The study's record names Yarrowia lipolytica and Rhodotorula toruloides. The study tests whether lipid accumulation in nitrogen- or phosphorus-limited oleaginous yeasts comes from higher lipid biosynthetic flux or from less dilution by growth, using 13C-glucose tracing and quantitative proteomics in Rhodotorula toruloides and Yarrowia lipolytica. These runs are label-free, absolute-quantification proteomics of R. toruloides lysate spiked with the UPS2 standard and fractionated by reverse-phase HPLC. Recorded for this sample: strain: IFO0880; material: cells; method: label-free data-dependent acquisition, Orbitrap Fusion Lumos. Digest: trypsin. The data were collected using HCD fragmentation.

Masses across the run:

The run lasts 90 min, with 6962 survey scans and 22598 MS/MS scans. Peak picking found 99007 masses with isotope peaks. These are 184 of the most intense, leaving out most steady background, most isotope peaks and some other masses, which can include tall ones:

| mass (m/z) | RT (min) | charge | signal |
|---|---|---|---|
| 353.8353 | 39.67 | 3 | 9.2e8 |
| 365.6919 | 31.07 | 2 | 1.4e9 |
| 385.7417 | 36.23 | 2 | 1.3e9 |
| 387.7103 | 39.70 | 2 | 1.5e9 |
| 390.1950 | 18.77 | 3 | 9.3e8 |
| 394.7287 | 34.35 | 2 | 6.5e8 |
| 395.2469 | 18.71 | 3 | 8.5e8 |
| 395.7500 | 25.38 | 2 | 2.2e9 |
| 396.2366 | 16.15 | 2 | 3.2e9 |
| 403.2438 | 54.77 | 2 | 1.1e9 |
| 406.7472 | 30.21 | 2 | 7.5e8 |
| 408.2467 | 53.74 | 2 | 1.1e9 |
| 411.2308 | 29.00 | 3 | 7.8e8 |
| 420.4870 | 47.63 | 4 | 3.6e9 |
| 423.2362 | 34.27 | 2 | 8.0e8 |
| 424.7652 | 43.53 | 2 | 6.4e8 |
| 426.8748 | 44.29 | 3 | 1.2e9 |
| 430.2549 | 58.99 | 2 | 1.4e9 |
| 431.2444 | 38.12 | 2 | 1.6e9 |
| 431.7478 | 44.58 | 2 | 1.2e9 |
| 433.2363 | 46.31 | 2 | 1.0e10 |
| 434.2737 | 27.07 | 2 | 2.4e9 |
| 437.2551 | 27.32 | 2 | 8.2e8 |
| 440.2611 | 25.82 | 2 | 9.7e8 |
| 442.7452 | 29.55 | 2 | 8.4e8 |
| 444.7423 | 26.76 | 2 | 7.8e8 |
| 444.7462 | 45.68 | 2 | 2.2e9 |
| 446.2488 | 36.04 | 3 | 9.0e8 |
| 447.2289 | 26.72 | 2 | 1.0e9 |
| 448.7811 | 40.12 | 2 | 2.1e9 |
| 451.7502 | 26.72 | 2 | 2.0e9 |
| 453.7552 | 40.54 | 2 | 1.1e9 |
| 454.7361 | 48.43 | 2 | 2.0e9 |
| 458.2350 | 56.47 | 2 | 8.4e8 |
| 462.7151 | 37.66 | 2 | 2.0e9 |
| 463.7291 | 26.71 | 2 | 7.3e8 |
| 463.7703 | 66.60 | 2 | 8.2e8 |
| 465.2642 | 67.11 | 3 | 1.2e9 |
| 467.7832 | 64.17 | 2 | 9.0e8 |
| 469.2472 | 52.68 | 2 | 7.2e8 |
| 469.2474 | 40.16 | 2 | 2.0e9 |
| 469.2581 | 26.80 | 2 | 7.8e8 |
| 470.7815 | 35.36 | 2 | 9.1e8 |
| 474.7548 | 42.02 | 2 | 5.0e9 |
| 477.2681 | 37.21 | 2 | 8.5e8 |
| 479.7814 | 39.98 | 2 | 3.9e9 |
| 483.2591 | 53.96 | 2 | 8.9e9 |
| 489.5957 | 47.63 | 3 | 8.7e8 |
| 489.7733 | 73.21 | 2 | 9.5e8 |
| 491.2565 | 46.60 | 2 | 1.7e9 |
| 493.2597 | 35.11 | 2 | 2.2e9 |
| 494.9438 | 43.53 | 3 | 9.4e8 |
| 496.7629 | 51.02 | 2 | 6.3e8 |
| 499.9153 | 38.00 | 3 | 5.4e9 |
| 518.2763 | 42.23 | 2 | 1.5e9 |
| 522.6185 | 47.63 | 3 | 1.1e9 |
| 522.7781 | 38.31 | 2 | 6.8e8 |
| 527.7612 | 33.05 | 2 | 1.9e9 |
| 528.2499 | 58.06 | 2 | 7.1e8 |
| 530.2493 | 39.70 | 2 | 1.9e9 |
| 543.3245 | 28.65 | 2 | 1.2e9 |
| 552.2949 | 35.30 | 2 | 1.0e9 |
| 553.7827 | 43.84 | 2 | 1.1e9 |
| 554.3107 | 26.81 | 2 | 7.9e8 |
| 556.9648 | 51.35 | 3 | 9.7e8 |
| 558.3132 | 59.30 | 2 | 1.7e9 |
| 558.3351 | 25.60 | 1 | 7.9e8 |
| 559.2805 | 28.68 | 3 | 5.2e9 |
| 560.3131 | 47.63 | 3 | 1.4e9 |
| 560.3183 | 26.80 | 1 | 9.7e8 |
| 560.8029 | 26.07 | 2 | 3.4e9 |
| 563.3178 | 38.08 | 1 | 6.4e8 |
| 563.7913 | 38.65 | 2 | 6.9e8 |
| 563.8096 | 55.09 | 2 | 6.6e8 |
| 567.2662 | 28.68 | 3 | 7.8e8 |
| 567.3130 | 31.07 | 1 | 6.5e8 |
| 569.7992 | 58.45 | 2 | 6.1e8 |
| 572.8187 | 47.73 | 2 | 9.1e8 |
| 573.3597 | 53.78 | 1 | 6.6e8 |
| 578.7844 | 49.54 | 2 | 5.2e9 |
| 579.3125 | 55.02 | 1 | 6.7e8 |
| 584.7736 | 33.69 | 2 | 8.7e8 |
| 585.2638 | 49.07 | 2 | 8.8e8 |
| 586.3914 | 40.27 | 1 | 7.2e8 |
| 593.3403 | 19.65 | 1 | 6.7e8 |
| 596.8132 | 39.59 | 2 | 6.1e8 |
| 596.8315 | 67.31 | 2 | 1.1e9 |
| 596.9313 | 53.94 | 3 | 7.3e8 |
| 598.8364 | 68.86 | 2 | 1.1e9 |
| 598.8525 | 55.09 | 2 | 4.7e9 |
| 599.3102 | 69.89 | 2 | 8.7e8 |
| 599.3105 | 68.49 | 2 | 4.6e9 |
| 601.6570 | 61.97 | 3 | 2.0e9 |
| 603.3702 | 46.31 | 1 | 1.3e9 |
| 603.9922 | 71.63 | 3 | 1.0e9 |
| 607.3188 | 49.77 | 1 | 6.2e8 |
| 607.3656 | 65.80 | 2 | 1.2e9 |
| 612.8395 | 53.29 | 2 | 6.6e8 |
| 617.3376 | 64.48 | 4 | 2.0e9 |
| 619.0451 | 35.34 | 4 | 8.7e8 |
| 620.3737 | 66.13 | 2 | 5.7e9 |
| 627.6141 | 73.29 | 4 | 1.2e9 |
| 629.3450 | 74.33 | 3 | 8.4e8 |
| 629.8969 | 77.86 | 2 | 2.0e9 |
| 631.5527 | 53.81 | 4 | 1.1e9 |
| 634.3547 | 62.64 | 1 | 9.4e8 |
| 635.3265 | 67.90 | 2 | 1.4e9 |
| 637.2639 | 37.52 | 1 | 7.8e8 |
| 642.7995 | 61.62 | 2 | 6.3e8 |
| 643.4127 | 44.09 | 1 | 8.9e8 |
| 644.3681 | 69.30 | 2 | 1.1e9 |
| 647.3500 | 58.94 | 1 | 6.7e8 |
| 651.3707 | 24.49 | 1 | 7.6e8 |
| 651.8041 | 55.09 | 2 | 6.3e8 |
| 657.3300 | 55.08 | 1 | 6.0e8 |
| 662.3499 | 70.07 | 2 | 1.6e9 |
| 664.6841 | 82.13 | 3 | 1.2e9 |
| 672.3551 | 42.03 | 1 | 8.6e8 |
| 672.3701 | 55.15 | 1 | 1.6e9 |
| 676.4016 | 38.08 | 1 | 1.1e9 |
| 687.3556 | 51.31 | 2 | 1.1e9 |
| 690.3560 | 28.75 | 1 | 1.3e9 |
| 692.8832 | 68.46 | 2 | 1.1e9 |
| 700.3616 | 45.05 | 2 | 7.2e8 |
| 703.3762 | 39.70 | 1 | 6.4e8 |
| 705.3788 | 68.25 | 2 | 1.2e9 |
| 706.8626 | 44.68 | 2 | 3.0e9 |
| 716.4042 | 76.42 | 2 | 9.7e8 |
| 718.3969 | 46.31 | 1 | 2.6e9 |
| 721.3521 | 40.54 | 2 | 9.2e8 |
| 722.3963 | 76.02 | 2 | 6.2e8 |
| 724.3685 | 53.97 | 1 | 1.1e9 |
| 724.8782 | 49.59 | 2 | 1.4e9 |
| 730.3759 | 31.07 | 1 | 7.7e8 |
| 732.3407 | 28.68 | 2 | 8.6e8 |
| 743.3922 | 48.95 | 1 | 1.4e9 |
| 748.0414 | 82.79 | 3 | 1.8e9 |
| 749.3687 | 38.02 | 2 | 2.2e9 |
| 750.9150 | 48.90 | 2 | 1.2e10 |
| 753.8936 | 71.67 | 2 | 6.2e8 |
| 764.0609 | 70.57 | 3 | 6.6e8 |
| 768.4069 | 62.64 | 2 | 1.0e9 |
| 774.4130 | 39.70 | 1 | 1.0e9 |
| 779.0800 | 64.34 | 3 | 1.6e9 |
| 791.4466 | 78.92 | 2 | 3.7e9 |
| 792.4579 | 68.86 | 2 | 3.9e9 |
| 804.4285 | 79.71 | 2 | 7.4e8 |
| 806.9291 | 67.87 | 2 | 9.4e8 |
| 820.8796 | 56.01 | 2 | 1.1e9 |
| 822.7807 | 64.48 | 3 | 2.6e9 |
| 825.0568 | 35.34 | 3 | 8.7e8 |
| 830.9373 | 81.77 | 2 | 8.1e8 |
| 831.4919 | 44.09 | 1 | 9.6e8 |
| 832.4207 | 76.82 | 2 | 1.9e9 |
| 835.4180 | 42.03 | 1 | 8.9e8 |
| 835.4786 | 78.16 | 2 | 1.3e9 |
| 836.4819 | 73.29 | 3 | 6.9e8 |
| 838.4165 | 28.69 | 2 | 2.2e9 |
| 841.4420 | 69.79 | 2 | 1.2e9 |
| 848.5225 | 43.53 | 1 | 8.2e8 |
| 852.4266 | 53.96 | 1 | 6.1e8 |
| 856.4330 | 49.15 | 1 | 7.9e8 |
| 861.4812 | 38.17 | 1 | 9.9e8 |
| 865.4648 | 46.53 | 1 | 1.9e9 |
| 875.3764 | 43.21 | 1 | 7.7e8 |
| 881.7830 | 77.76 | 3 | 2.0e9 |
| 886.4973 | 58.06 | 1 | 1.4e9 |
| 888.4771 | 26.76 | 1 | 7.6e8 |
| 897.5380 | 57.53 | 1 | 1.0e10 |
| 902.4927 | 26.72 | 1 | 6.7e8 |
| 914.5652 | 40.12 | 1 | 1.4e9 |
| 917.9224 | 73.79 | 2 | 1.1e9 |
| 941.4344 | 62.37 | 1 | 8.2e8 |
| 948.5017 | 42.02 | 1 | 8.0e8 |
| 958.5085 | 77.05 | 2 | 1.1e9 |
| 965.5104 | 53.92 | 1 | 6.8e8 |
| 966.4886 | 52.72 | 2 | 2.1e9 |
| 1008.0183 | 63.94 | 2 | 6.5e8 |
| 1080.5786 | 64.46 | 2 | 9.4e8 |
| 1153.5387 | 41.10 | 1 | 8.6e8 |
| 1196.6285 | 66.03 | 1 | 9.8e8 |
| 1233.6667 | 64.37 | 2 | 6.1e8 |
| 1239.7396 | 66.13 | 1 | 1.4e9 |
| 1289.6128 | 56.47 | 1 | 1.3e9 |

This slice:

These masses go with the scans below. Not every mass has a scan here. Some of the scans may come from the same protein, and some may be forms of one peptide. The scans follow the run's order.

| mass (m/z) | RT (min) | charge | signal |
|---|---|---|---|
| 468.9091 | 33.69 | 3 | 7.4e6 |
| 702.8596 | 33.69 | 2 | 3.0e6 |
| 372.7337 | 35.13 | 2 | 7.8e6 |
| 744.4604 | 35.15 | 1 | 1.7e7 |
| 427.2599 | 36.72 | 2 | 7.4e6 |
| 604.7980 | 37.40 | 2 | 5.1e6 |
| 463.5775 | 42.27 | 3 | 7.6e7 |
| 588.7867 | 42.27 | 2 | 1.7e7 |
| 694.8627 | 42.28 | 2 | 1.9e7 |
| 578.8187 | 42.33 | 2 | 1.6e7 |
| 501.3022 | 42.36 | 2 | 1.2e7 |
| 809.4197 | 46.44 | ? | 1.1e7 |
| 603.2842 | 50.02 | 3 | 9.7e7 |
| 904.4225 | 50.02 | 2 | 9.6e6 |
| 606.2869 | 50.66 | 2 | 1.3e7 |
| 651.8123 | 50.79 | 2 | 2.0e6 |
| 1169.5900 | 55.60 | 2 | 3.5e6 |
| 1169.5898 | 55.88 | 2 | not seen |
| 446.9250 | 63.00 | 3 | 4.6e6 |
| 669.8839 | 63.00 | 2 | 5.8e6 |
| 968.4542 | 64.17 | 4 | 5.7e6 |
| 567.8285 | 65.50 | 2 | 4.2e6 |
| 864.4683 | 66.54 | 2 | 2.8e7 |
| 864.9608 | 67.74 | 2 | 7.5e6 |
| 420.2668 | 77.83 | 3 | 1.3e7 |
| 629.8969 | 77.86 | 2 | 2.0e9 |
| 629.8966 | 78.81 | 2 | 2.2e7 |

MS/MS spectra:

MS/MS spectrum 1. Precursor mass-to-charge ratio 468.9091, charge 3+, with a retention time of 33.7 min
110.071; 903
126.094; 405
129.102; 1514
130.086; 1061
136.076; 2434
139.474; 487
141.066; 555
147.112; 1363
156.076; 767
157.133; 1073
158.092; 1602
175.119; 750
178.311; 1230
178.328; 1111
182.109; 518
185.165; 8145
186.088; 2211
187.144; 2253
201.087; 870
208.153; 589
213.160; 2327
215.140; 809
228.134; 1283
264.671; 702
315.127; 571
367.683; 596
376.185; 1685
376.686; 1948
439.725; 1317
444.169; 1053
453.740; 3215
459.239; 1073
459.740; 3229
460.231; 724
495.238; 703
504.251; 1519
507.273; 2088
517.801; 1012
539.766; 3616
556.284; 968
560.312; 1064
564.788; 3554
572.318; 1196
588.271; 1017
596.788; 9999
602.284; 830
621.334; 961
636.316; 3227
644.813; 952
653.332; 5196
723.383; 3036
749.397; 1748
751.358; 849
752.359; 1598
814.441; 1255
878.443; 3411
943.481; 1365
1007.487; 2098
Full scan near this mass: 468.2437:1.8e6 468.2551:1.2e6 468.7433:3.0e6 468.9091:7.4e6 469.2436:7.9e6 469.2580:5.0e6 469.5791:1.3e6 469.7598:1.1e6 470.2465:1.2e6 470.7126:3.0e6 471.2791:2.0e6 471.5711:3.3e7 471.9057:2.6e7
Assignment: VLNAEEIEGM(ox)RK (0.99)
Ion assignments: y1 (147.112) | y4 (507.273) | y5 (636.316) | y6 (749.397) | y7 (878.443) | y7 2+ (439.725) | y8 (1007.487) | y8 2+ (504.251) | y9 2+ (539.766) | y10 2+ (596.788) | y11 2+ (653.332) | b2 (213.160) | y1-H2O (129.102) | y1-NH3 (130.086) | y5-CH4SO (572.318) | y7-CH4SO (814.441) | y8-H2O 2+ (495.238) | y10-CH4SO 2+ (564.788) | y10-NH3 2+ (588.271) | y11-CH4SO 2+ (621.334) | y11-NH3 2+ (644.813) | a2 (185.165) | int NA-CO (158.092) | int NA (186.088) | int AE (201.087) | int LN (228.134)

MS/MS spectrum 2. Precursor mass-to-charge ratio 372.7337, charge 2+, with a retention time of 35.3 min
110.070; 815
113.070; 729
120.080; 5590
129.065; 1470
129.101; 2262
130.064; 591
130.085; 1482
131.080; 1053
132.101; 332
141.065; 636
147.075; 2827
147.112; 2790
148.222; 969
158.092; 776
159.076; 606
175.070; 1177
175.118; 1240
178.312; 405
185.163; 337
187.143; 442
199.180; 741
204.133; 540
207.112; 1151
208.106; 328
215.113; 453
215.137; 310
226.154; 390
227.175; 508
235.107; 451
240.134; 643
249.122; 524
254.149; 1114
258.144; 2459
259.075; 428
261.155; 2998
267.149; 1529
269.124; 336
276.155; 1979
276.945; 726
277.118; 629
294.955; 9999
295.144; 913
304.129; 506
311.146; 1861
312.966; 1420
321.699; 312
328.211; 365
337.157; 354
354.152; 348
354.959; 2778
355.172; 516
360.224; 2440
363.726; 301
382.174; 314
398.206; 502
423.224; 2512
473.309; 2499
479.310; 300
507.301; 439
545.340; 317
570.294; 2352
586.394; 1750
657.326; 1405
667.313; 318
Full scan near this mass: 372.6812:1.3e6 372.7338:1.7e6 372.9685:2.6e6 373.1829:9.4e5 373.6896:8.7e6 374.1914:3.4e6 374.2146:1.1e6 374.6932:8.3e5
Assignment: GTLLVGGK (0.95)
Ion assignments: y1 (147.112) | y2 (204.133) | y3 (261.155) | y4 (360.224) | y5 (473.309) | y6 (586.394) | b2 (159.076) | y1-H2O (129.101) | y1-NH3 (130.085) | b2-H2O (141.065) | b3-H2O (254.149) | a2 (131.080) | precursor-H2O 2+ (363.726)

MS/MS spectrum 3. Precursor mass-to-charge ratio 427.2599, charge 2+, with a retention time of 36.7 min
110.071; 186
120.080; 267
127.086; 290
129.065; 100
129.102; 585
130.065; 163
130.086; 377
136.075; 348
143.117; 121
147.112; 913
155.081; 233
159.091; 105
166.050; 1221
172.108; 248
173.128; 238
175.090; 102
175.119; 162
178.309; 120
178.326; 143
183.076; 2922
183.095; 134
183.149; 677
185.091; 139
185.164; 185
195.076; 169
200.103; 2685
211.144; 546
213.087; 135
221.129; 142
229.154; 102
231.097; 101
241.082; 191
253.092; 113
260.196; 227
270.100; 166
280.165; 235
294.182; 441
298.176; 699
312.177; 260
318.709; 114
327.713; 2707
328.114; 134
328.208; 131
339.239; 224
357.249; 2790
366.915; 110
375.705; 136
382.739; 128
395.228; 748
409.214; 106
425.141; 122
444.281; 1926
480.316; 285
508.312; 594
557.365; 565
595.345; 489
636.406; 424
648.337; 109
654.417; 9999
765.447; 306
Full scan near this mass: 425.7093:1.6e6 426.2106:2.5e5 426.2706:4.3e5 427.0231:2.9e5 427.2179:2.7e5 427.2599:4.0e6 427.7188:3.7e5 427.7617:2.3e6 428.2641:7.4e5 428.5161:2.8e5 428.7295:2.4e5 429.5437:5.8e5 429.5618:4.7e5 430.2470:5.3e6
Assignment: AQPLSPLK (0.99)
Ion assignments: y1 (147.112) | y2 (260.196) | y3 (357.249) | y4 (444.281) | y5 (557.365) | y6 (654.417) | y6 2+ (327.713) | b2 (200.103) | y1-H2O (129.102) | y1-NH3 (130.086) | y3-H2O (339.239) | y6-H2O (636.406) | y6-H2O 2+ (318.709) | y7-NH3 (765.447) | y7-H2O 2+ (382.739) | b2-NH3 (183.076) | a2 (172.108) | int PL-CO (183.149) | int SP (185.091) | int PL (211.144) | int PLS-H2O (280.165) | int PLS (298.176) | int PLSP (395.228) | int PLSPL (508.312)

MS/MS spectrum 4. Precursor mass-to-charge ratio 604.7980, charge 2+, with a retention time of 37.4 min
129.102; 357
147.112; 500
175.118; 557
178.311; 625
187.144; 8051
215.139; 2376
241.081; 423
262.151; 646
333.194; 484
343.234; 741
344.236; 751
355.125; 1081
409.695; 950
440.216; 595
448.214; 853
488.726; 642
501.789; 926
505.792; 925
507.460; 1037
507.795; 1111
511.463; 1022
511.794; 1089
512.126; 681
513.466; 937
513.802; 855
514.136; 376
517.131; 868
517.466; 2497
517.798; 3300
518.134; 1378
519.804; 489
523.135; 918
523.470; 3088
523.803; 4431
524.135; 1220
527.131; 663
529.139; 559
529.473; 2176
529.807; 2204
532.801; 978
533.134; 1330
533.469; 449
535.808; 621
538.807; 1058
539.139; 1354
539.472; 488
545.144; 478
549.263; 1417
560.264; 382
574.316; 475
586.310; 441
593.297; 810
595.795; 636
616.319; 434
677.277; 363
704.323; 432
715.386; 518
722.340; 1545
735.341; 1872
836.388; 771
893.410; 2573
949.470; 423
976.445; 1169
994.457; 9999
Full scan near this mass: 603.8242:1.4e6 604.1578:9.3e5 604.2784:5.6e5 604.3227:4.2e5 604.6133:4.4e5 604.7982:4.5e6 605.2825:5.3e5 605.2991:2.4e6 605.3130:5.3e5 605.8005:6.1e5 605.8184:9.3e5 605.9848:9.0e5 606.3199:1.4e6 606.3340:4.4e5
Assignment: unassigned

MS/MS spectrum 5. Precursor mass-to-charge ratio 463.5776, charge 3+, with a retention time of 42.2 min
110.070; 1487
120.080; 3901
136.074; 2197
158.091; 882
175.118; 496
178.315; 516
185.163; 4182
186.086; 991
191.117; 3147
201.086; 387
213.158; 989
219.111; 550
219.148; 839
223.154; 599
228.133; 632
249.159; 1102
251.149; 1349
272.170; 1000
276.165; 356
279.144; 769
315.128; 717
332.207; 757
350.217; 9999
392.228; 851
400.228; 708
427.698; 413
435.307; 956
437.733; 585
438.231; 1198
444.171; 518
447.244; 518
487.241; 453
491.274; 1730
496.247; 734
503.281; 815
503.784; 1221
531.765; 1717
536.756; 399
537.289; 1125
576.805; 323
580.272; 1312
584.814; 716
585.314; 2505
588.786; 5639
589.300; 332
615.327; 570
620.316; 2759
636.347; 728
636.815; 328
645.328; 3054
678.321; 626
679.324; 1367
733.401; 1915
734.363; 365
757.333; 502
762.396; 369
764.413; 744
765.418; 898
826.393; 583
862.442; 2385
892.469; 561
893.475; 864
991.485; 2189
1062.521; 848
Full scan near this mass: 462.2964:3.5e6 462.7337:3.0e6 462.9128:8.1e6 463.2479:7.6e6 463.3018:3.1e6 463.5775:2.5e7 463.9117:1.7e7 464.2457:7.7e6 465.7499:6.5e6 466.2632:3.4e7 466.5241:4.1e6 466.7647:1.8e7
Against scan 1, this peptide measures about 15.99 Da lighter. Recurring here: that scan's b2. Moved by the same mass: scan 1's y4 to 491.274, y5 to 620.316, y6 to 733.401, y7 to 862.442, y8 to 991.485.
Assignment: VLNAEEIEGMRK (0.99)
Ion assignments: y4 (491.274) | y5 (620.316) | y6 (733.401) | y7 (862.442) | y8 (991.485) | y8 2+ (496.247) | y9 (1062.521) | y9 2+ (531.765) | y10 2+ (588.786) | y11 2+ (645.328) | b2 (213.158) | y8-H2O 2+ (487.241) | y10-NH3 2+ (580.272) | y11-NH3 2+ (636.815) | a2 (185.163) | int NAE (315.128) | int NAEE (444.171)

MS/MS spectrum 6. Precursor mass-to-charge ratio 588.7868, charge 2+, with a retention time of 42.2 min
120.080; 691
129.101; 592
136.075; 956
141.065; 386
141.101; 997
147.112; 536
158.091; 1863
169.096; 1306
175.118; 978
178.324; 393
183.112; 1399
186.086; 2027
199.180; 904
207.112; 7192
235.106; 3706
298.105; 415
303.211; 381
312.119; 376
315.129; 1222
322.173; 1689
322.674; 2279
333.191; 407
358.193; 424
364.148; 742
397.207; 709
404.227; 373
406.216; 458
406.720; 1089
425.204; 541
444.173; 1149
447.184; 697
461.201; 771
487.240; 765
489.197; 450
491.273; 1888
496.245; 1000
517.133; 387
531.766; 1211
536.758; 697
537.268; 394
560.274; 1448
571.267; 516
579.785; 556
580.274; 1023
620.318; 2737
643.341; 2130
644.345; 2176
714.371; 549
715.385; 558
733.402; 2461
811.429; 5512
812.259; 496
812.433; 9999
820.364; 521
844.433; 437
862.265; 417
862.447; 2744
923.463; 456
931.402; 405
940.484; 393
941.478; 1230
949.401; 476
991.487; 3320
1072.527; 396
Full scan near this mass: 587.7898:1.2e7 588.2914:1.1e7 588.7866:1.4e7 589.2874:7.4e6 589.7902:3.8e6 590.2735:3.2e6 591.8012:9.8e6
Against scan 5, the neutral mass is about 212.15 Da lighter. The two peak together, so the shorter may have broken off the longer in the ion source. Recurring here: that scan's y4, y5, y6, y7, y8, y8 2+ and y9 2+.
Assignment: NAEEIEGMRK (0.99)
Ion assignments: y1 (147.112) | y2 (303.211) | y4 (491.273) | y5 (620.318) | y6 (733.402) | y7 (862.447) | y8 (991.487) | y8 2+ (496.245) | y9 2+ (531.766) | b2 (186.086) | b3 (315.129) | b4 (444.173) | y1-H2O (129.101) | y6-H2O (715.385) | y6-H2O 2+ (358.193) | y7-H2O (844.433) | y8-H2O 2+ (487.240) | b3-NH3 (298.105) | a2 (158.091) | precursor-H2O 2+ (579.785) | precursor-NH3 2+ (580.274)

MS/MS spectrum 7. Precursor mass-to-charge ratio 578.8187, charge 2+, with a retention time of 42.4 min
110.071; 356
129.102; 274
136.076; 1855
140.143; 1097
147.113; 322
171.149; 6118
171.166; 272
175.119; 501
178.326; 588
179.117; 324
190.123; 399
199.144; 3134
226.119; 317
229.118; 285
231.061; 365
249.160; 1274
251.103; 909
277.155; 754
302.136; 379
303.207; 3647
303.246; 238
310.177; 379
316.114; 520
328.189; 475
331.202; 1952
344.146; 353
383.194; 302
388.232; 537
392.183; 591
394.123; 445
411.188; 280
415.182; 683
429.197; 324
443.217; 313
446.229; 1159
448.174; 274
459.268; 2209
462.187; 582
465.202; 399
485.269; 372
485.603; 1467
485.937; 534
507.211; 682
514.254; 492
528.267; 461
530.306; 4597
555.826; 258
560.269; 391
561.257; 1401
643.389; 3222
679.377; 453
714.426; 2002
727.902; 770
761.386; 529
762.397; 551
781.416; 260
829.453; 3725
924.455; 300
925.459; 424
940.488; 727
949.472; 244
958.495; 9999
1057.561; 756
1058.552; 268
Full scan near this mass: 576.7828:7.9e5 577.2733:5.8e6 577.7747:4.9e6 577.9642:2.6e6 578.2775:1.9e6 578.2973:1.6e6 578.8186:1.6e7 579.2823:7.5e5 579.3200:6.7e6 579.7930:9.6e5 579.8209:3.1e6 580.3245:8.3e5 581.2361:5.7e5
Assignment: VVEDALAANVR (0.99)
Ion assignments: y1 (175.119) | y3 (388.232) | y4 (459.268) | y5 (530.306) | y6 (643.389) | y7 (714.426) | y8 (829.453) | y9 (958.495) | y10 (1057.561) | b2 (199.144) | b3 (328.189) | b4 (443.217) | b5 (514.254) | y9-H2O (940.488) | b3-H2O (310.177) | a2 (171.149) | int VE (229.118) | int EDA (316.114) | int VED (344.146) | int VEDA (415.182) | int EDAL (429.197)

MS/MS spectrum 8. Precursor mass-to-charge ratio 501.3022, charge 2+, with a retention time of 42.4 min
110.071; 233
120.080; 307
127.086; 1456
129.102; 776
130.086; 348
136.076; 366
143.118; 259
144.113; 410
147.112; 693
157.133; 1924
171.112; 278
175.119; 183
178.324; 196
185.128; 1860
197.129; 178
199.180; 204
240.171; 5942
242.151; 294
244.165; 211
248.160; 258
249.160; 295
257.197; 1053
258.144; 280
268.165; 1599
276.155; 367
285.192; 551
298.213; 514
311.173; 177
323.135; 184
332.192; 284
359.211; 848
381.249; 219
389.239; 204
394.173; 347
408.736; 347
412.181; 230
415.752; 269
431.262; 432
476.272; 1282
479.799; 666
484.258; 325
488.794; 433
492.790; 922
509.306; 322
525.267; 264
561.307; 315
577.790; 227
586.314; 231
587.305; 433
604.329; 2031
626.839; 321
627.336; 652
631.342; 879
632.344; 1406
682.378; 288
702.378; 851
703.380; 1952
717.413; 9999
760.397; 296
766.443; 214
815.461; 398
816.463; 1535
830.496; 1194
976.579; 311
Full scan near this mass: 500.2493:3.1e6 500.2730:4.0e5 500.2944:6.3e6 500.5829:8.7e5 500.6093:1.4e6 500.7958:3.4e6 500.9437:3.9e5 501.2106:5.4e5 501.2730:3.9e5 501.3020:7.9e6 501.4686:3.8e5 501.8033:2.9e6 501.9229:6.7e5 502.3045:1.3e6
Assignment: ALLAAEVNAK as its M+2 isotope (0.75)
Ion assignments: y1 (147.112) | y3 (332.192) | y4 (431.262) | y6 (631.342) | y7 (702.378) | y8 (815.461) | b2 (185.128) | b3 (298.213) | y1-H2O (129.102) | y1-NH3 (130.086) | a2 (157.133) | y6 M+1 (632.344) | y7 M+1 (703.380) | y8 M+1 (816.463)

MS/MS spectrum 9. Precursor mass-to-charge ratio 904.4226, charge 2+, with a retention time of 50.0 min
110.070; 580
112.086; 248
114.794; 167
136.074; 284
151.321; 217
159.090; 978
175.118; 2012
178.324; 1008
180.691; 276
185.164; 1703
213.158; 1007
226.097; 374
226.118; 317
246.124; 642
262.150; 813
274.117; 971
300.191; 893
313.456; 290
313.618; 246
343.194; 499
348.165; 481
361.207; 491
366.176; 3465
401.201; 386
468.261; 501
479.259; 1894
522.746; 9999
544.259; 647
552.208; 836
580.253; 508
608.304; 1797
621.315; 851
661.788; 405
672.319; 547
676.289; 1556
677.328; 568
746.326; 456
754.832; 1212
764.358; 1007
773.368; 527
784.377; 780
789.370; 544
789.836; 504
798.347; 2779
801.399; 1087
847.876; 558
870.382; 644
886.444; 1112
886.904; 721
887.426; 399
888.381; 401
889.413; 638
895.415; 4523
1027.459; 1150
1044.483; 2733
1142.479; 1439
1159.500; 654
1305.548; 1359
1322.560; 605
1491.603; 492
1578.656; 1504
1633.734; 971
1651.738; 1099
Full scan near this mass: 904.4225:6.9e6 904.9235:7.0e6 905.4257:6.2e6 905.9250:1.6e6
Assignment: LVSWYDNEYGYSRR (0.99)
Ion assignments: y1 (175.118) | y6 (801.399) | y8 (1044.483) | y8 2+ (522.746) | y9 (1159.500) | y9 2+ (580.253) | y10 (1322.560) | y10 2+ (661.788) | y11 2+ (754.832) | y12 2+ (798.347) | y13 2+ (847.876) | b2 (213.158) | b3 (300.191) | b6 (764.358) | b13 (1633.734) | y5-NH3 (621.315) | y6-NH3 (784.377) | y8-NH3 (1027.459) | y9-NH3 (1142.479) | y10-NH3 (1305.548) | y11-NH3 (1491.603) | y11-NH3 2+ (746.326) | y12-NH3 (1578.656) | y12-NH3 2+ (789.836) | b4-H2O (468.261) | a2 (185.164) | precursor-H2O 2+ (895.415) | int SW-CO (246.124) | int SW (274.117) | int SWYD (552.208) | immonium R-NH3 (112.086) | immonium Y (136.074) | immonium W (159.090)

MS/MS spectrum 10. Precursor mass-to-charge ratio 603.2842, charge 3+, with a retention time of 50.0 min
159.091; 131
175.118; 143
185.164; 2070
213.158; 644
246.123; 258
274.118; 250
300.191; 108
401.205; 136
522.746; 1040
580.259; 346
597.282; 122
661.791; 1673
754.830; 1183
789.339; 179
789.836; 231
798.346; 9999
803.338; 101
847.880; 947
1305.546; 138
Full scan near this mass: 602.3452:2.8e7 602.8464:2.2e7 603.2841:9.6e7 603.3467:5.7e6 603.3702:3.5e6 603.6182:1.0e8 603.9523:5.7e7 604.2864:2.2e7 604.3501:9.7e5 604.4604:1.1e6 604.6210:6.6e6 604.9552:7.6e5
The same neutral mass as scan 9, at another charge and at about the same time. The peaks in common include scan 9's b3, y1, y8 2+, y9 2+, y10 2+, y11 2+, y12 2+ and y13 2+.
Assignment: LVSWYDNEYGYSRR (0.99)
Ion assignments: y1 (175.118) | y6 2+ (401.205) | y8 2+ (522.746) | y9 2+ (580.259) | y10 2+ (661.791) | y11 2+ (754.830) | y12 2+ (798.346) | y13 2+ (847.880) | b2 (213.158) | b3 (300.191) | y10-NH3 (1305.546) | y12-H2O 2+ (789.339) | y12-NH3 2+ (789.836) | a2 (185.164) | precursor-H2O 3+ (597.282) | int SW-CO (246.123) | int SW (274.118) | immonium W (159.091)

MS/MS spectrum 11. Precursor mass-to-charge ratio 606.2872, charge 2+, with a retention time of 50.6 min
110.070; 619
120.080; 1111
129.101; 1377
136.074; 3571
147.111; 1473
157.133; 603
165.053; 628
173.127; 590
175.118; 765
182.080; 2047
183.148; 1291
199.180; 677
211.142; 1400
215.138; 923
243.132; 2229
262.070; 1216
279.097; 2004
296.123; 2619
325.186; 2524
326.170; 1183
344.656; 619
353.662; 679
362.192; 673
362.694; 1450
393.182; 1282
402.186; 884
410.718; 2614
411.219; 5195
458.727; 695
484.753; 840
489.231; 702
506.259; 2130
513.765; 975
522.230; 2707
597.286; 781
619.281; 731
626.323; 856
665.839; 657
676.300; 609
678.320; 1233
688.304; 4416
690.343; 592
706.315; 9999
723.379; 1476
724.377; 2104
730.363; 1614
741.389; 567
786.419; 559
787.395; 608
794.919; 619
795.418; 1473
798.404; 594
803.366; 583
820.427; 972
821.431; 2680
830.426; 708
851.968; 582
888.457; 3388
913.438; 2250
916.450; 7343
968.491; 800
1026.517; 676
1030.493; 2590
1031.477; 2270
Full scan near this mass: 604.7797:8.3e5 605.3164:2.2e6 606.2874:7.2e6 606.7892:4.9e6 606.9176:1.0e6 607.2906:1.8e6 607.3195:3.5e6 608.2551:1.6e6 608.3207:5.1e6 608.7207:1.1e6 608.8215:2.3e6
Assignment: RDSYPSPLNY (0.99)
Ion assignments: y1 (182.080) | y2 (296.123) | y4 (506.259) | y6 (690.343) | b4 (522.230) | b5 (619.281) | b6 (706.315) | b6 2+ (353.662) | b7 (803.366) | b7 2+ (402.186) | b8 (916.450) | b8 2+ (458.727) | b9 (1030.493) | y2-NH3 (279.097) | y4-NH3 (489.231) | b6-H2O (688.304) | b6-H2O 2+ (344.656) | b7-H2O 2+ (393.182) | a6 (678.320) | a8 (888.457) | precursor-H2O 2+ (597.286) | int PL-CO (183.148) | int PL (211.142) | int PLN (325.186) | immonium Y (136.074)

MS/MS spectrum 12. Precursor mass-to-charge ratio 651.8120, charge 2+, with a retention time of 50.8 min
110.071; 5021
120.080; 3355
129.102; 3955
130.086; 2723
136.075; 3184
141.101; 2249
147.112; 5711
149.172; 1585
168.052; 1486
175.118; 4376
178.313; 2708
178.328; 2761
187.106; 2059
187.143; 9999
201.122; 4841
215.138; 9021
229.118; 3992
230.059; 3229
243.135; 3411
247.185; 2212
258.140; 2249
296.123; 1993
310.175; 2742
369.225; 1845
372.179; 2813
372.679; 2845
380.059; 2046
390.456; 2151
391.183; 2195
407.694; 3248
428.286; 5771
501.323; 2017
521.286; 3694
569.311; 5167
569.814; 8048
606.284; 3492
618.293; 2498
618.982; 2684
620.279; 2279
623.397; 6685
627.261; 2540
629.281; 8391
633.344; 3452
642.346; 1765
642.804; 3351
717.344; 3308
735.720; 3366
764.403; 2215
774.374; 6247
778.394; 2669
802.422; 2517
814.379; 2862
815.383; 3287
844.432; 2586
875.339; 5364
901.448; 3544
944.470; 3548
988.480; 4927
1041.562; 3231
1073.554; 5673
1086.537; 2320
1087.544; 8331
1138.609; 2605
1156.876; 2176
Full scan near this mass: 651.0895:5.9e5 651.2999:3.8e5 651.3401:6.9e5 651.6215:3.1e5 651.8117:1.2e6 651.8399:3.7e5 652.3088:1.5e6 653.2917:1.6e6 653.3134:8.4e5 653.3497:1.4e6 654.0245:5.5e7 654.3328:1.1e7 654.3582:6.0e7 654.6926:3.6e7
Assignment: no peptide assigned

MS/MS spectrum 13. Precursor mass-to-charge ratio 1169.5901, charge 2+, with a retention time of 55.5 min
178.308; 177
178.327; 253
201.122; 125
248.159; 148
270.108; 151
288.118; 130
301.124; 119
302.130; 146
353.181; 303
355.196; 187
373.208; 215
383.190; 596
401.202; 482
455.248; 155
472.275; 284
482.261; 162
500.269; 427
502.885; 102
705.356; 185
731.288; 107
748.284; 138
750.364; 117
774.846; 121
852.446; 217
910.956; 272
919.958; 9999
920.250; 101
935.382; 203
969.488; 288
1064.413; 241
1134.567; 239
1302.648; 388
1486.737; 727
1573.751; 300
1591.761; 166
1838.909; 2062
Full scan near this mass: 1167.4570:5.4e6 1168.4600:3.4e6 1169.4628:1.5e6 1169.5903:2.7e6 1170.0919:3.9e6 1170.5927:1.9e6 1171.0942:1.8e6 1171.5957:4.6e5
Assignment: EASLVPPASPSPAPSSISGSAAETK (0.90)
Ion assignments: y2 (248.159) | y8 (750.364) | y12 (1134.567) | y14 (1302.648) | y16 (1486.737) | y17 (1573.751) | y20 (1838.909) | y20 2+ (919.958) | y21 2+ (969.488) | b3 (288.118) | b4 (401.202) | b5 (500.269) | b9 (852.446) | y20-H2O 2+ (910.956) | b3-H2O (270.108) | b4-H2O (383.190) | b5-H2O (482.261) | a4 (373.208) | a5 (472.275) | int SL (201.122) | int PPAS (353.181)

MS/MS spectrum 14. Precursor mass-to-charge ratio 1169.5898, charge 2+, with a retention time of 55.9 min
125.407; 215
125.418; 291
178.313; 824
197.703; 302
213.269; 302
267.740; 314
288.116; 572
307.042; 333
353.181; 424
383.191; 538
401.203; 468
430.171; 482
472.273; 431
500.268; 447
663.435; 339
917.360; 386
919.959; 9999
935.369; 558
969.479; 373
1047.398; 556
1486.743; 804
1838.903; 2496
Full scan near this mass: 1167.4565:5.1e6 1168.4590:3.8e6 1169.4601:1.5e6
Same precursor as scan 13 and at about the same time. Shared peaks include that scan's b3, b4, b5, y16, y20, y20 2+ and y21 2+.
Assignment: EASLVPPASPSPAPSSISGSAAETK (0.60)
Ion assignments: y16 (1486.743) | y20 (1838.903) | y20 2+ (919.959) | y21 2+ (969.479) | b3 (288.116) | b4 (401.203) | b5 (500.268) | b4-H2O (383.191) | a5 (472.273) | int PPAS (353.181)

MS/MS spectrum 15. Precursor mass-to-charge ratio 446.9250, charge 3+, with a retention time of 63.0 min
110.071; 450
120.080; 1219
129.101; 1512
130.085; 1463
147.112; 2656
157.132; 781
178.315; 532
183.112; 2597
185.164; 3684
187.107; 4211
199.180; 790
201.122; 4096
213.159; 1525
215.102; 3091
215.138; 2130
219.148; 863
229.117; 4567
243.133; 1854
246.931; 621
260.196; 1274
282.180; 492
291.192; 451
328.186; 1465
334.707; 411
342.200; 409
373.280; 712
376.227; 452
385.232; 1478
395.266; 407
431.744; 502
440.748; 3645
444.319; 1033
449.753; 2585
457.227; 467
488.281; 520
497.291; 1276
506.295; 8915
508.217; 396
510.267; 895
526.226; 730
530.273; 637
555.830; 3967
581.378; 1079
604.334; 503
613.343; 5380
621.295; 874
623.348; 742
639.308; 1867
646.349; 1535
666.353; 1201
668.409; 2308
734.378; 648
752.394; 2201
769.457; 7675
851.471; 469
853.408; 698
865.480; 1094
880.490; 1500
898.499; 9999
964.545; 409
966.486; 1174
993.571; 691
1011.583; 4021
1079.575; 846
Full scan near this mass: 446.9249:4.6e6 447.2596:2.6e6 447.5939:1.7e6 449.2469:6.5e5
Assignment: LDVLETSHALLK (0.99)
Ion assignments: y1 (147.112) | y2 (260.196) | y3 (373.280) | y4 (444.319) | y5 (581.378) | y5 2+ (291.192) | y6 (668.409) | y6 2+ (334.707) | y7 (769.457) | y7 2+ (385.232) | y8 (898.499) | y8 2+ (449.753) | y9 (1011.583) | y9 2+ (506.295) | y10 2+ (555.830) | y11 2+ (613.343) | b2 (229.117) | b3 (328.186) | b9 (966.486) | b10 (1079.575) | y1-H2O (129.101) | y1-NH3 (130.085) | y7-H2O 2+ (376.227) | y8-H2O (880.490) | y8-H2O 2+ (440.748) | y9-H2O (993.571) | y9-H2O 2+ (497.291) | y11-H2O 2+ (604.334) | a2 (201.122) | int VL-CO (185.164) | int DV-CO (187.107) | int VL (213.159) | int DV (215.102) | int LE-CO (215.138) | int LE (243.133) | int VLE (342.200) | int DVLE (457.227) | immonium H (110.071)

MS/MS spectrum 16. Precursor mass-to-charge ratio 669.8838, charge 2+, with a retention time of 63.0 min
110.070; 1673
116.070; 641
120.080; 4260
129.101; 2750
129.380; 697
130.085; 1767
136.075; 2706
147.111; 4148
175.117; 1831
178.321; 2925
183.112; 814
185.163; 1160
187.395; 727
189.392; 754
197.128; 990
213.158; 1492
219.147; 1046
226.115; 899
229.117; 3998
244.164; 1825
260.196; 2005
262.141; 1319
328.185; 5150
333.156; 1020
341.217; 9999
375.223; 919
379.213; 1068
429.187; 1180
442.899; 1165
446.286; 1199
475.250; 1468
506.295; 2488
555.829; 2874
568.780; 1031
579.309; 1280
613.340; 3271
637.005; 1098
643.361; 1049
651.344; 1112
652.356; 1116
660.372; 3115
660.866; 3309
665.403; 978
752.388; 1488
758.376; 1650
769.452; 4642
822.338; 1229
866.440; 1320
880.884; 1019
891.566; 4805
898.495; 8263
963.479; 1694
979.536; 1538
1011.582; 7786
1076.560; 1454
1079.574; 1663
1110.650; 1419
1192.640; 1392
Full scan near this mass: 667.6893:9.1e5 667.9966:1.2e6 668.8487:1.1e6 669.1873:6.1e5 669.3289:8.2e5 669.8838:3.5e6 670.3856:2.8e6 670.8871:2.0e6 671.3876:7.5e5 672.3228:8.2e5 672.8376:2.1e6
The same neutral mass as scan 15, in a different charge state and at about the same time. The peaks in common include scan 15's y1, y2, y7, y8, y9, y9 2+, y10 2+ and y11 2+.
Assignment: LDVLETSHALLK (0.99)
Ion assignments: y1 (147.111) | y2 (260.196) | y7 (769.452) | y8 (898.495) | y9 (1011.582) | y9 2+ (506.295) | y10 (1110.650) | y10 2+ (555.829) | y11 2+ (613.340) | b2 (229.117) | b3 (328.185) | b10 (1079.574) | b11 (1192.640) | y1-H2O (129.101) | y1-NH3 (130.085) | int VL-CO (185.163) | int VL (213.158) | immonium H (110.070)

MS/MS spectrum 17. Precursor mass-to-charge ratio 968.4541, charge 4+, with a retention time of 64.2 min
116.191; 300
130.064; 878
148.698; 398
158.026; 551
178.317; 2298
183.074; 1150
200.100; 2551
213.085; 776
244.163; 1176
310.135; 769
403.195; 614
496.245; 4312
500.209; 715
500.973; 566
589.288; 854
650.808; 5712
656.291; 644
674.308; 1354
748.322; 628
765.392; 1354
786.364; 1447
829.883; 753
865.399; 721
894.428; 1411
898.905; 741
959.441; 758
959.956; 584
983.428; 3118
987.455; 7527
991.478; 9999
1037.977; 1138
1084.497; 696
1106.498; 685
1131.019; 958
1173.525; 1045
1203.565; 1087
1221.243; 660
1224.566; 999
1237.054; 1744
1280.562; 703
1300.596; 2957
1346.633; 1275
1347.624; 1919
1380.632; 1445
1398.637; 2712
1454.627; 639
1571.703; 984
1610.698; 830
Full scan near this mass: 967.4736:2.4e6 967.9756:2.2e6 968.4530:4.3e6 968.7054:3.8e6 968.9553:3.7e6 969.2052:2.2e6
Assignment: AQMLALHPTSSSSSPDWTPAFSPSSPPDPPQSSNHPK (0.90)
Ion assignments: y2 (244.163) | y8 (894.428) | y9 (991.478) | y9 2+ (496.245) | y10 (1106.498) | y11 (1203.565) | y12 (1300.596) | y12 2+ (650.808) | y15 (1571.703) | y15 2+ (786.364) | y16 2+ (829.883) | y19 2+ (987.455) | y20 2+ (1037.977) | y21 2+ (1131.019) | y23 2+ (1237.054) | y24 2+ (1280.562) | y28 2+ (1454.627) | y35 3+ (1224.566) | b2 (200.100) | b7 (765.392) | b14 (1398.637) | b17 2+ (898.905) | b2-NH3 (183.074) | b14-H2O (1380.632) | int PD (213.085) | int PPD (310.135) | int PAFS (403.195) | int PDWT (500.209)

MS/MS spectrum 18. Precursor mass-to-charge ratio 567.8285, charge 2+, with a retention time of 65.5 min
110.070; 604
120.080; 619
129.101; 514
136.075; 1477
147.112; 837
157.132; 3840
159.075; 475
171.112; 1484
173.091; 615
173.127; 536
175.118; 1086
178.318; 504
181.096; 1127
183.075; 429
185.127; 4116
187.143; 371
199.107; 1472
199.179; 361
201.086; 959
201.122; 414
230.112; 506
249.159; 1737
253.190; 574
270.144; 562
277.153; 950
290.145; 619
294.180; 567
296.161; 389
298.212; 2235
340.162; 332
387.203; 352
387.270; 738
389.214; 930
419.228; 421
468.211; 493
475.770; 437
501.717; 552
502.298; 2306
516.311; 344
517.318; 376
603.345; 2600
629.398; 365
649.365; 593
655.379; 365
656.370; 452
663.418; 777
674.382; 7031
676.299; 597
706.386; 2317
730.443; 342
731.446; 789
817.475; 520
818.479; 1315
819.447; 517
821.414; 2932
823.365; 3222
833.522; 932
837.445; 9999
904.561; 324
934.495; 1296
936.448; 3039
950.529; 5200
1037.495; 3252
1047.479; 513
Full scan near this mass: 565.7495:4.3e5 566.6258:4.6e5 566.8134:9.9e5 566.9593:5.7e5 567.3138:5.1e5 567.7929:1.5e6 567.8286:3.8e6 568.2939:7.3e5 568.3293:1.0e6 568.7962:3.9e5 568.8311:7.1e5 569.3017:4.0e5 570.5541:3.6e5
Assignment: ALLYATDLVR (0.99)
Ion assignments: y1 (175.118) | y3 (387.270) | y4 (502.298) | y5 (603.345) | y6 (674.382) | y7 (837.445) | y7 2+ (419.228) | y8 (950.529) | y8 2+ (475.770) | b2 (185.127) | b3 (298.212) | y6-H2O (656.370) | a2 (157.132) | int AT (173.091) | int LY-CO (249.159) | int LY (277.153) | immonium Y (136.075)

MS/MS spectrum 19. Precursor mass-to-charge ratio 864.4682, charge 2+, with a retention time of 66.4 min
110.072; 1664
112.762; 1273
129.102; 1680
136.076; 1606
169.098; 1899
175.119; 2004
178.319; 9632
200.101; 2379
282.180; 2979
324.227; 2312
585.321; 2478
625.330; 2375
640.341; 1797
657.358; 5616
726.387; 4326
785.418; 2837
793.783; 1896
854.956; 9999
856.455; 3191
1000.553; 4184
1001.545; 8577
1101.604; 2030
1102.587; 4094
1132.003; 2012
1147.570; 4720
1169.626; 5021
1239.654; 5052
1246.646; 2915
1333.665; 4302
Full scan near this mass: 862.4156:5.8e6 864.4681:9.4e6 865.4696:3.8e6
Assignment: APLLSVYQAGAPLENGK (0.99)
Ion assignments: y6 (657.358) | y8 (785.418) | y9 (856.455) | y11 (1147.570) | y12 (1246.646) | y13 (1333.665) | b2 (169.098) | b3 (282.180) | b10 (1000.553) | y1-H2O (129.102) | y6-NH3 (640.341) | int AGA (200.101) | int PLL (324.227) | immonium Y (136.076)

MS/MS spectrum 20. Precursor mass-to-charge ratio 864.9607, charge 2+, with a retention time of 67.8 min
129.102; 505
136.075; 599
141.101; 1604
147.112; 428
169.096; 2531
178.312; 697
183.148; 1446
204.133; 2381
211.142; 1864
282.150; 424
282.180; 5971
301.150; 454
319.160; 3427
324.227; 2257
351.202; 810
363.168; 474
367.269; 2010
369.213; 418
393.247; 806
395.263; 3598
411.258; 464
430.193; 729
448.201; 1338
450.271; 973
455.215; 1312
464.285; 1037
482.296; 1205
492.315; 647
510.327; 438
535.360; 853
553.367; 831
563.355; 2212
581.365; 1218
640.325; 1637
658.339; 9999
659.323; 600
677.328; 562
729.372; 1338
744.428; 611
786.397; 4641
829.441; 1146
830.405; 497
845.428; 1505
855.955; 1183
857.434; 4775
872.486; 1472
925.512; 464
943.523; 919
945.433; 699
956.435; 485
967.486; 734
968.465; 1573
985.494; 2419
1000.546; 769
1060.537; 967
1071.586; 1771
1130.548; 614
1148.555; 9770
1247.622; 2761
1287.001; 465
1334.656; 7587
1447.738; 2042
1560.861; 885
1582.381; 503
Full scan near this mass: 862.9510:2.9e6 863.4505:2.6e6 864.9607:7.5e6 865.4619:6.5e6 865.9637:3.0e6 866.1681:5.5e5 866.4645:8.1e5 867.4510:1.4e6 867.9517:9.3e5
Relative to scan 19, the neutral mass is about 0.98 Da heavier. The peaks in common include that scan's b2, b3 and b10. Moved by the same mass: scan 19's y6 to 658.339, y8 to 786.397, y9 to 857.434, y11 to 1148.555, y12 to 1247.622.
Assignment: APLLSVYQAGAPLEN(deam)GK (0.99)
Ion assignments: y1 (147.112) | y2 (204.133) | y3 (319.160) | y4 (448.201) | y6 (658.339) | y7 (729.372) | y8 (786.397) | y9 (857.434) | y10 (985.494) | y11 (1148.555) | y12 (1247.622) | y13 (1334.656) | y14 (1447.738) | y16 2+ (829.441) | b2 (169.096) | b3 (282.180) | b4 (395.263) | b5 (482.296) | b6 (581.365) | b7 (744.428) | b8 (872.486) | b9 (943.523) | b10 (1000.546) | b11 (1071.586) | y1-H2O (129.102) | y3-H2O (301.150) | y4-H2O (430.193) | y6-H2O (640.325) | y10-H2O (967.486) | y10-NH3 (968.465) | y11-H2O (1130.548) | y13-NH3 2+ (659.323) | b5-H2O (464.285) | b6-H2O (563.355) | b9-H2O (925.512) | a2 (141.101) | a4 (367.269) | a6 (553.367) | precursor-H2O 2+ (855.955) | int PL-CO (183.148) | int PL (211.142) | int PLL (324.227) | int PLLS (411.258) | int PLEN(deam) (455.215) | int PLLSV (510.327) | immonium Y (136.075)

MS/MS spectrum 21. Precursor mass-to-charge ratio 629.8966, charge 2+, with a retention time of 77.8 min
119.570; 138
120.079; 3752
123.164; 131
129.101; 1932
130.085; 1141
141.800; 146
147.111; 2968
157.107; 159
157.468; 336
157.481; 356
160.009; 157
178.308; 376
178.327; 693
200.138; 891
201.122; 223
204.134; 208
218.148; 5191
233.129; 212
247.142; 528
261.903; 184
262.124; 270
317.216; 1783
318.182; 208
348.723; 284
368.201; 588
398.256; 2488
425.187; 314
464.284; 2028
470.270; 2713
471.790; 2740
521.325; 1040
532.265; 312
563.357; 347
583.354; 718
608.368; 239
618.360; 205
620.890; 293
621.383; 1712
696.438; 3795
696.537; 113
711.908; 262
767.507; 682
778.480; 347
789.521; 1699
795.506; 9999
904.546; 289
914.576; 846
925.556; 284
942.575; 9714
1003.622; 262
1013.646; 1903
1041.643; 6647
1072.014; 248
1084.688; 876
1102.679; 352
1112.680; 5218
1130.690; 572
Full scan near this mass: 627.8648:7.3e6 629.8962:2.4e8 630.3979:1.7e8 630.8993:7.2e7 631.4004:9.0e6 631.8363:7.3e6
Assignment: RVVDLLVFVAK (0.99)
Ion assignments: y1 (147.111) | y2 (218.148) | y3 (317.216) | y4 (464.284) | y5 (563.357) | y7 (789.521) | y8 (904.546) | y9 (1003.622) | y10 (1102.679) | b4 (470.270) | b5 (583.354) | b6 (696.438) | b6 2+ (348.723) | b7 (795.506) | b7 2+ (398.256) | b8 (942.575) | b8 2+ (471.790) | b9 (1041.643) | b9 2+ (521.325) | b10 (1112.680) | y1-H2O (129.101) | y1-NH3 (130.085) | y2-H2O (200.138) | y2-NH3 (201.122) | b7-NH3 (778.480) | b8-NH3 (925.556) | a7 (767.507) | a8 (914.576) | a9 (1013.646) | a10 (1084.688) | precursor-H2O 2+ (620.890) | precursor-NH3 2+ (621.383) | int VF (247.142) | int FVA (318.182) | immonium F (120.079)

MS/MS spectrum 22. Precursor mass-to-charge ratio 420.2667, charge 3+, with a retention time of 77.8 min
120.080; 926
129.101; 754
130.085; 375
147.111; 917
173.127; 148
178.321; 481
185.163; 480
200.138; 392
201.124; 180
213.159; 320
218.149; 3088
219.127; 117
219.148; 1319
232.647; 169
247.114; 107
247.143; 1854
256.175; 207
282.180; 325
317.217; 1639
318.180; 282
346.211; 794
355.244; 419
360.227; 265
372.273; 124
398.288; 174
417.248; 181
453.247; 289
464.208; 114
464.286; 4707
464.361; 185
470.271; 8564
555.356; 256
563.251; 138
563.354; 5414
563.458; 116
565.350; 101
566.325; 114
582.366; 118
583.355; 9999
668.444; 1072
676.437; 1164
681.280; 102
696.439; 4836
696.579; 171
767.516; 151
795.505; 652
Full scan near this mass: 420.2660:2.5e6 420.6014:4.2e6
Same neutral mass as scan 21, at another charge and at about the same time. Shared peaks include scan 21's b5, b6, b7, y1, y2, y3, y4 and y5.
Assignment: RVVDLLVFVAK (0.99)
Ion assignments: y1 (147.111) | y2 (218.149) | y3 (317.217) | y4 (464.286) | y4 2+ (232.647) | y5 (563.354) | y5 2+ (282.180) | y6 (676.437) | b2 (256.175) | b3 (355.244) | b4 (470.271) | b5 (583.355) | b6 (696.439) | b7 (795.505) | y1-H2O (129.101) | y1-NH3 (130.085) | y2-H2O (200.138) | y2-NH3 (201.124) | b2-NH3 2+ (120.080) | b4-NH3 (453.247) | b5-NH3 (566.325) | a5 (555.356) | a6 (668.444) | a7 (767.516) | int LV-CO (185.163) | int LV (213.159) | int VF-CO (219.148) | int VF (247.143) | int FVA (318.180) | int VFV (346.211) | int LVF (360.227) | int VFVA (417.248)

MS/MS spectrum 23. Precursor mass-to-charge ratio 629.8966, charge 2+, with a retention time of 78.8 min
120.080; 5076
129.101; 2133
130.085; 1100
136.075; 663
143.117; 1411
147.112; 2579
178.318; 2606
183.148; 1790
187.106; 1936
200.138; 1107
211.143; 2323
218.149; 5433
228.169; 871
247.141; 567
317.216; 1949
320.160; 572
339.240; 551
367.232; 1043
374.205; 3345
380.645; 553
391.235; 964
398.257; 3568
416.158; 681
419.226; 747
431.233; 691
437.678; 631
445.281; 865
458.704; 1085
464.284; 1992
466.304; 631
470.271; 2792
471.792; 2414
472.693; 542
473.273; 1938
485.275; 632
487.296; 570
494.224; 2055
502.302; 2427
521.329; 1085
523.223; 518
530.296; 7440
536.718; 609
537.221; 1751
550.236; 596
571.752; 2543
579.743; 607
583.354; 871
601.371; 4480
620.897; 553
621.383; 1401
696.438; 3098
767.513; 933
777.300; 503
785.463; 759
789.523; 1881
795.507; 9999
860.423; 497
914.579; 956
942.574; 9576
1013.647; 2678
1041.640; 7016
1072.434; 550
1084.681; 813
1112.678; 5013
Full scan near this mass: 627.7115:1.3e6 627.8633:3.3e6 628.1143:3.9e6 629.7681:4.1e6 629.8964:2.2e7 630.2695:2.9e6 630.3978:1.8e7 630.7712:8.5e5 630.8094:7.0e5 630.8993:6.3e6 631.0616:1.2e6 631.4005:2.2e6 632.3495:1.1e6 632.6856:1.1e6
Same precursor as scan 21. Recurring here: that scan's b9, b9 2+, b10, y1, y2, y3, y4 and y7.
Assignment: RVVDLLVFVAK (0.99)
Ion assignments: y1 (147.112) | y2 (218.149) | y3 (317.216) | y4 (464.284) | y7 (789.523) | b4 (470.271) | b5 (583.354) | b6 (696.438) | b7 (795.507) | b7 2+ (398.257) | b8 (942.574) | b8 2+ (471.792) | b9 (1041.640) | b9 2+ (521.329) | b10 (1112.678) | y1-H2O (129.101) | y1-NH3 (130.085) | y2-H2O (200.138) | y10-H2O (1084.681) | a7 (767.513) | a8 (914.579) | a9 (1013.647) | precursor-H2O 2+ (620.897) | precursor-NH3 2+ (621.383) | int VF (247.141) | immonium F (120.080)

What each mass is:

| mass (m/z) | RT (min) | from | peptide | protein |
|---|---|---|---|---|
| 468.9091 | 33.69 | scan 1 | VLNAEEIEGM(ox)RK | Methionine aminopeptidase (A0A2T0A7N9) |
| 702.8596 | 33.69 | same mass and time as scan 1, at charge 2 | VLNAEEIEGM(ox)RK | Methionine aminopeptidase (A0A2T0A7N9) |
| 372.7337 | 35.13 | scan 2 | GTLLVGGK | BY PROTMAP: gi|342320358|gb|EGU12299.1| Proteophosphoglycan ppg4 [Rhodotorula glutinis ATCC 204091] (A0A0K3CS43) |
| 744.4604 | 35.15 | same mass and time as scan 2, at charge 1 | GTLLVGGK | BY PROTMAP: gi|342320358|gb|EGU12299.1| Proteophosphoglycan ppg4 [Rhodotorula glutinis ATCC 204091] (A0A0K3CS43) |
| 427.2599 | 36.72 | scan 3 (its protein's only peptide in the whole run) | AQPLSPLK | Receptor-activated Ca2+-permeable cation channel (A0A2S9ZW45) (rests on one peptide) |
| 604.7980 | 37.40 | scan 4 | unknown | - |
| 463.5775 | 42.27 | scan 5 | VLNAEEIEGMRK | Methionine aminopeptidase (A0A2T0A7N9) |
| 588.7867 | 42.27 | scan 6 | NAEEIEGMRK | Methionine aminopeptidase (A0A2T0A7N9) |
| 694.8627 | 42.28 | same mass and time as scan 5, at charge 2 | VLNAEEIEGMRK | Methionine aminopeptidase (A0A2T0A7N9) |
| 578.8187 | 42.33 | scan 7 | VVEDALAANVR | BY PROTMAP: gi|342320358|gb|EGU12299.1| Proteophosphoglycan ppg4 [Rhodotorula glutinis ATCC 204091] (A0A0K3CS43) |
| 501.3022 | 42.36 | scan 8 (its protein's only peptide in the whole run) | ALLAAEVNAK as its M+2 isotope (uncertain) | BY PROTMAP: gi|472581809|gb|EMS19524.1| enoyl-CoA hydratase/isomerase family protein [Rhodosporidium toruloides NP11] gi|647402545|emb|CDR48778.1| RHTO0S20e01200g1_1 [Rhodosporidium toruloides] (A0A0K3CUH6), if the peptide is right (rests on one peptide) |
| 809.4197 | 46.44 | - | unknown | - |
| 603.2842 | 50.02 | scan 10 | LVSWYDNEYGYSRR | Glyceraldehyde-3-phosphate dehydrogenase (A0A0K3CP51) |
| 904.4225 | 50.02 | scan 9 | LVSWYDNEYGYSRR | Glyceraldehyde-3-phosphate dehydrogenase (A0A0K3CP51) |
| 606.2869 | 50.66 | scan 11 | RDSYPSPLNY | Methionine aminopeptidase (A0A2T0A7N9) |
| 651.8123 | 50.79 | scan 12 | unknown | - |
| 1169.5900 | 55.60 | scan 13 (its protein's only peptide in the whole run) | EASLVPPASPSPAPSSISGSAAETK | histone acetyltransferase (A0A0K3CCH7) (rests on one peptide) |
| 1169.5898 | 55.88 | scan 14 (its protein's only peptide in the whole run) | EASLVPPASPSPAPSSISGSAAETK (uncertain) | histone acetyltransferase (A0A0K3CCH7), if the peptide is right (rests on one peptide) |
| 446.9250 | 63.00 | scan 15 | LDVLETSHALLK | BY PROTMAP: gi|342320358|gb|EGU12299.1| Proteophosphoglycan ppg4 [Rhodotorula glutinis ATCC 204091] (A0A0K3CS43) |
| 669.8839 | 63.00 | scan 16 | LDVLETSHALLK | BY PROTMAP: gi|342320358|gb|EGU12299.1| Proteophosphoglycan ppg4 [Rhodotorula glutinis ATCC 204091] (A0A0K3CS43) |
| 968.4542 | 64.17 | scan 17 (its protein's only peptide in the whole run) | AQMLALHPTSSSSSPDWTPAFSPSSPPDPPQSSNHPK | BY PROTMAP: gi|472581129|gb|EMS18878.1| FAD dependent oxidoreductase [Rhodosporidium toruloides NP11] gi|647402774|emb|CDR48974.1| RHTO0S22e00430g1_1 [Rhodosporidium toruloides] (A0A0K3CPY9) (rests on one peptide) |
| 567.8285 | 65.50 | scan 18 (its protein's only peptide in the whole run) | ALLYATDLVR | RHTO0S19e00276g1_1 (A0A061BNI5) (rests on one peptide) |
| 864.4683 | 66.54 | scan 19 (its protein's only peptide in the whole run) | APLLSVYQAGAPLENGK | Ribosomal RNA-processing protein 43 (A0A0K3CI26) (rests on one peptide) |
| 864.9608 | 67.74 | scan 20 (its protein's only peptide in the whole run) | APLLSVYQAGAPLEN(deam)GK | Ribosomal RNA-processing protein 43 (A0A0K3CI26) (rests on one peptide) |
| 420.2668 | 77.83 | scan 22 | RVVDLLVFVAK | Glyceraldehyde-3-phosphate dehydrogenase (A0A0K3CP51) |
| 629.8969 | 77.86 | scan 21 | RVVDLLVFVAK | Glyceraldehyde-3-phosphate dehydrogenase (A0A0K3CP51) |
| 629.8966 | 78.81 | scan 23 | RVVDLLVFVAK | Glyceraldehyde-3-phosphate dehydrogenase (A0A0K3CP51) |

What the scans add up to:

- Scans 1, 5, 6 and 11: 3 peptides of Methionine aminopeptidase (AAT19DRAFT_15609, A0A2T0A7N9). These scans cover residues 167-178 and 214-223 of its 437 residues.
- Scans 2, 7, 15 and 16: 3 peptides of BY PROTMAP: gi|342320358|gb|EGU12299.1| Proteophosphoglycan ppg4 [Rhodotorula glutinis ATCC 204091] (FGENESH: predicted gene_18.69, A0A0K3CS43). These scans cover residues 689-699, 776-787 and 1028-1035 of its 1328 residues.
- Scans 9, 10, 21, 22 and 23: 2 peptides of Glyceraldehyde-3-phosphate dehydrogenase (FGENESH: predicted gene_13.158, A0A0K3CP51). These scans cover residues 265-288 of its 296 residues.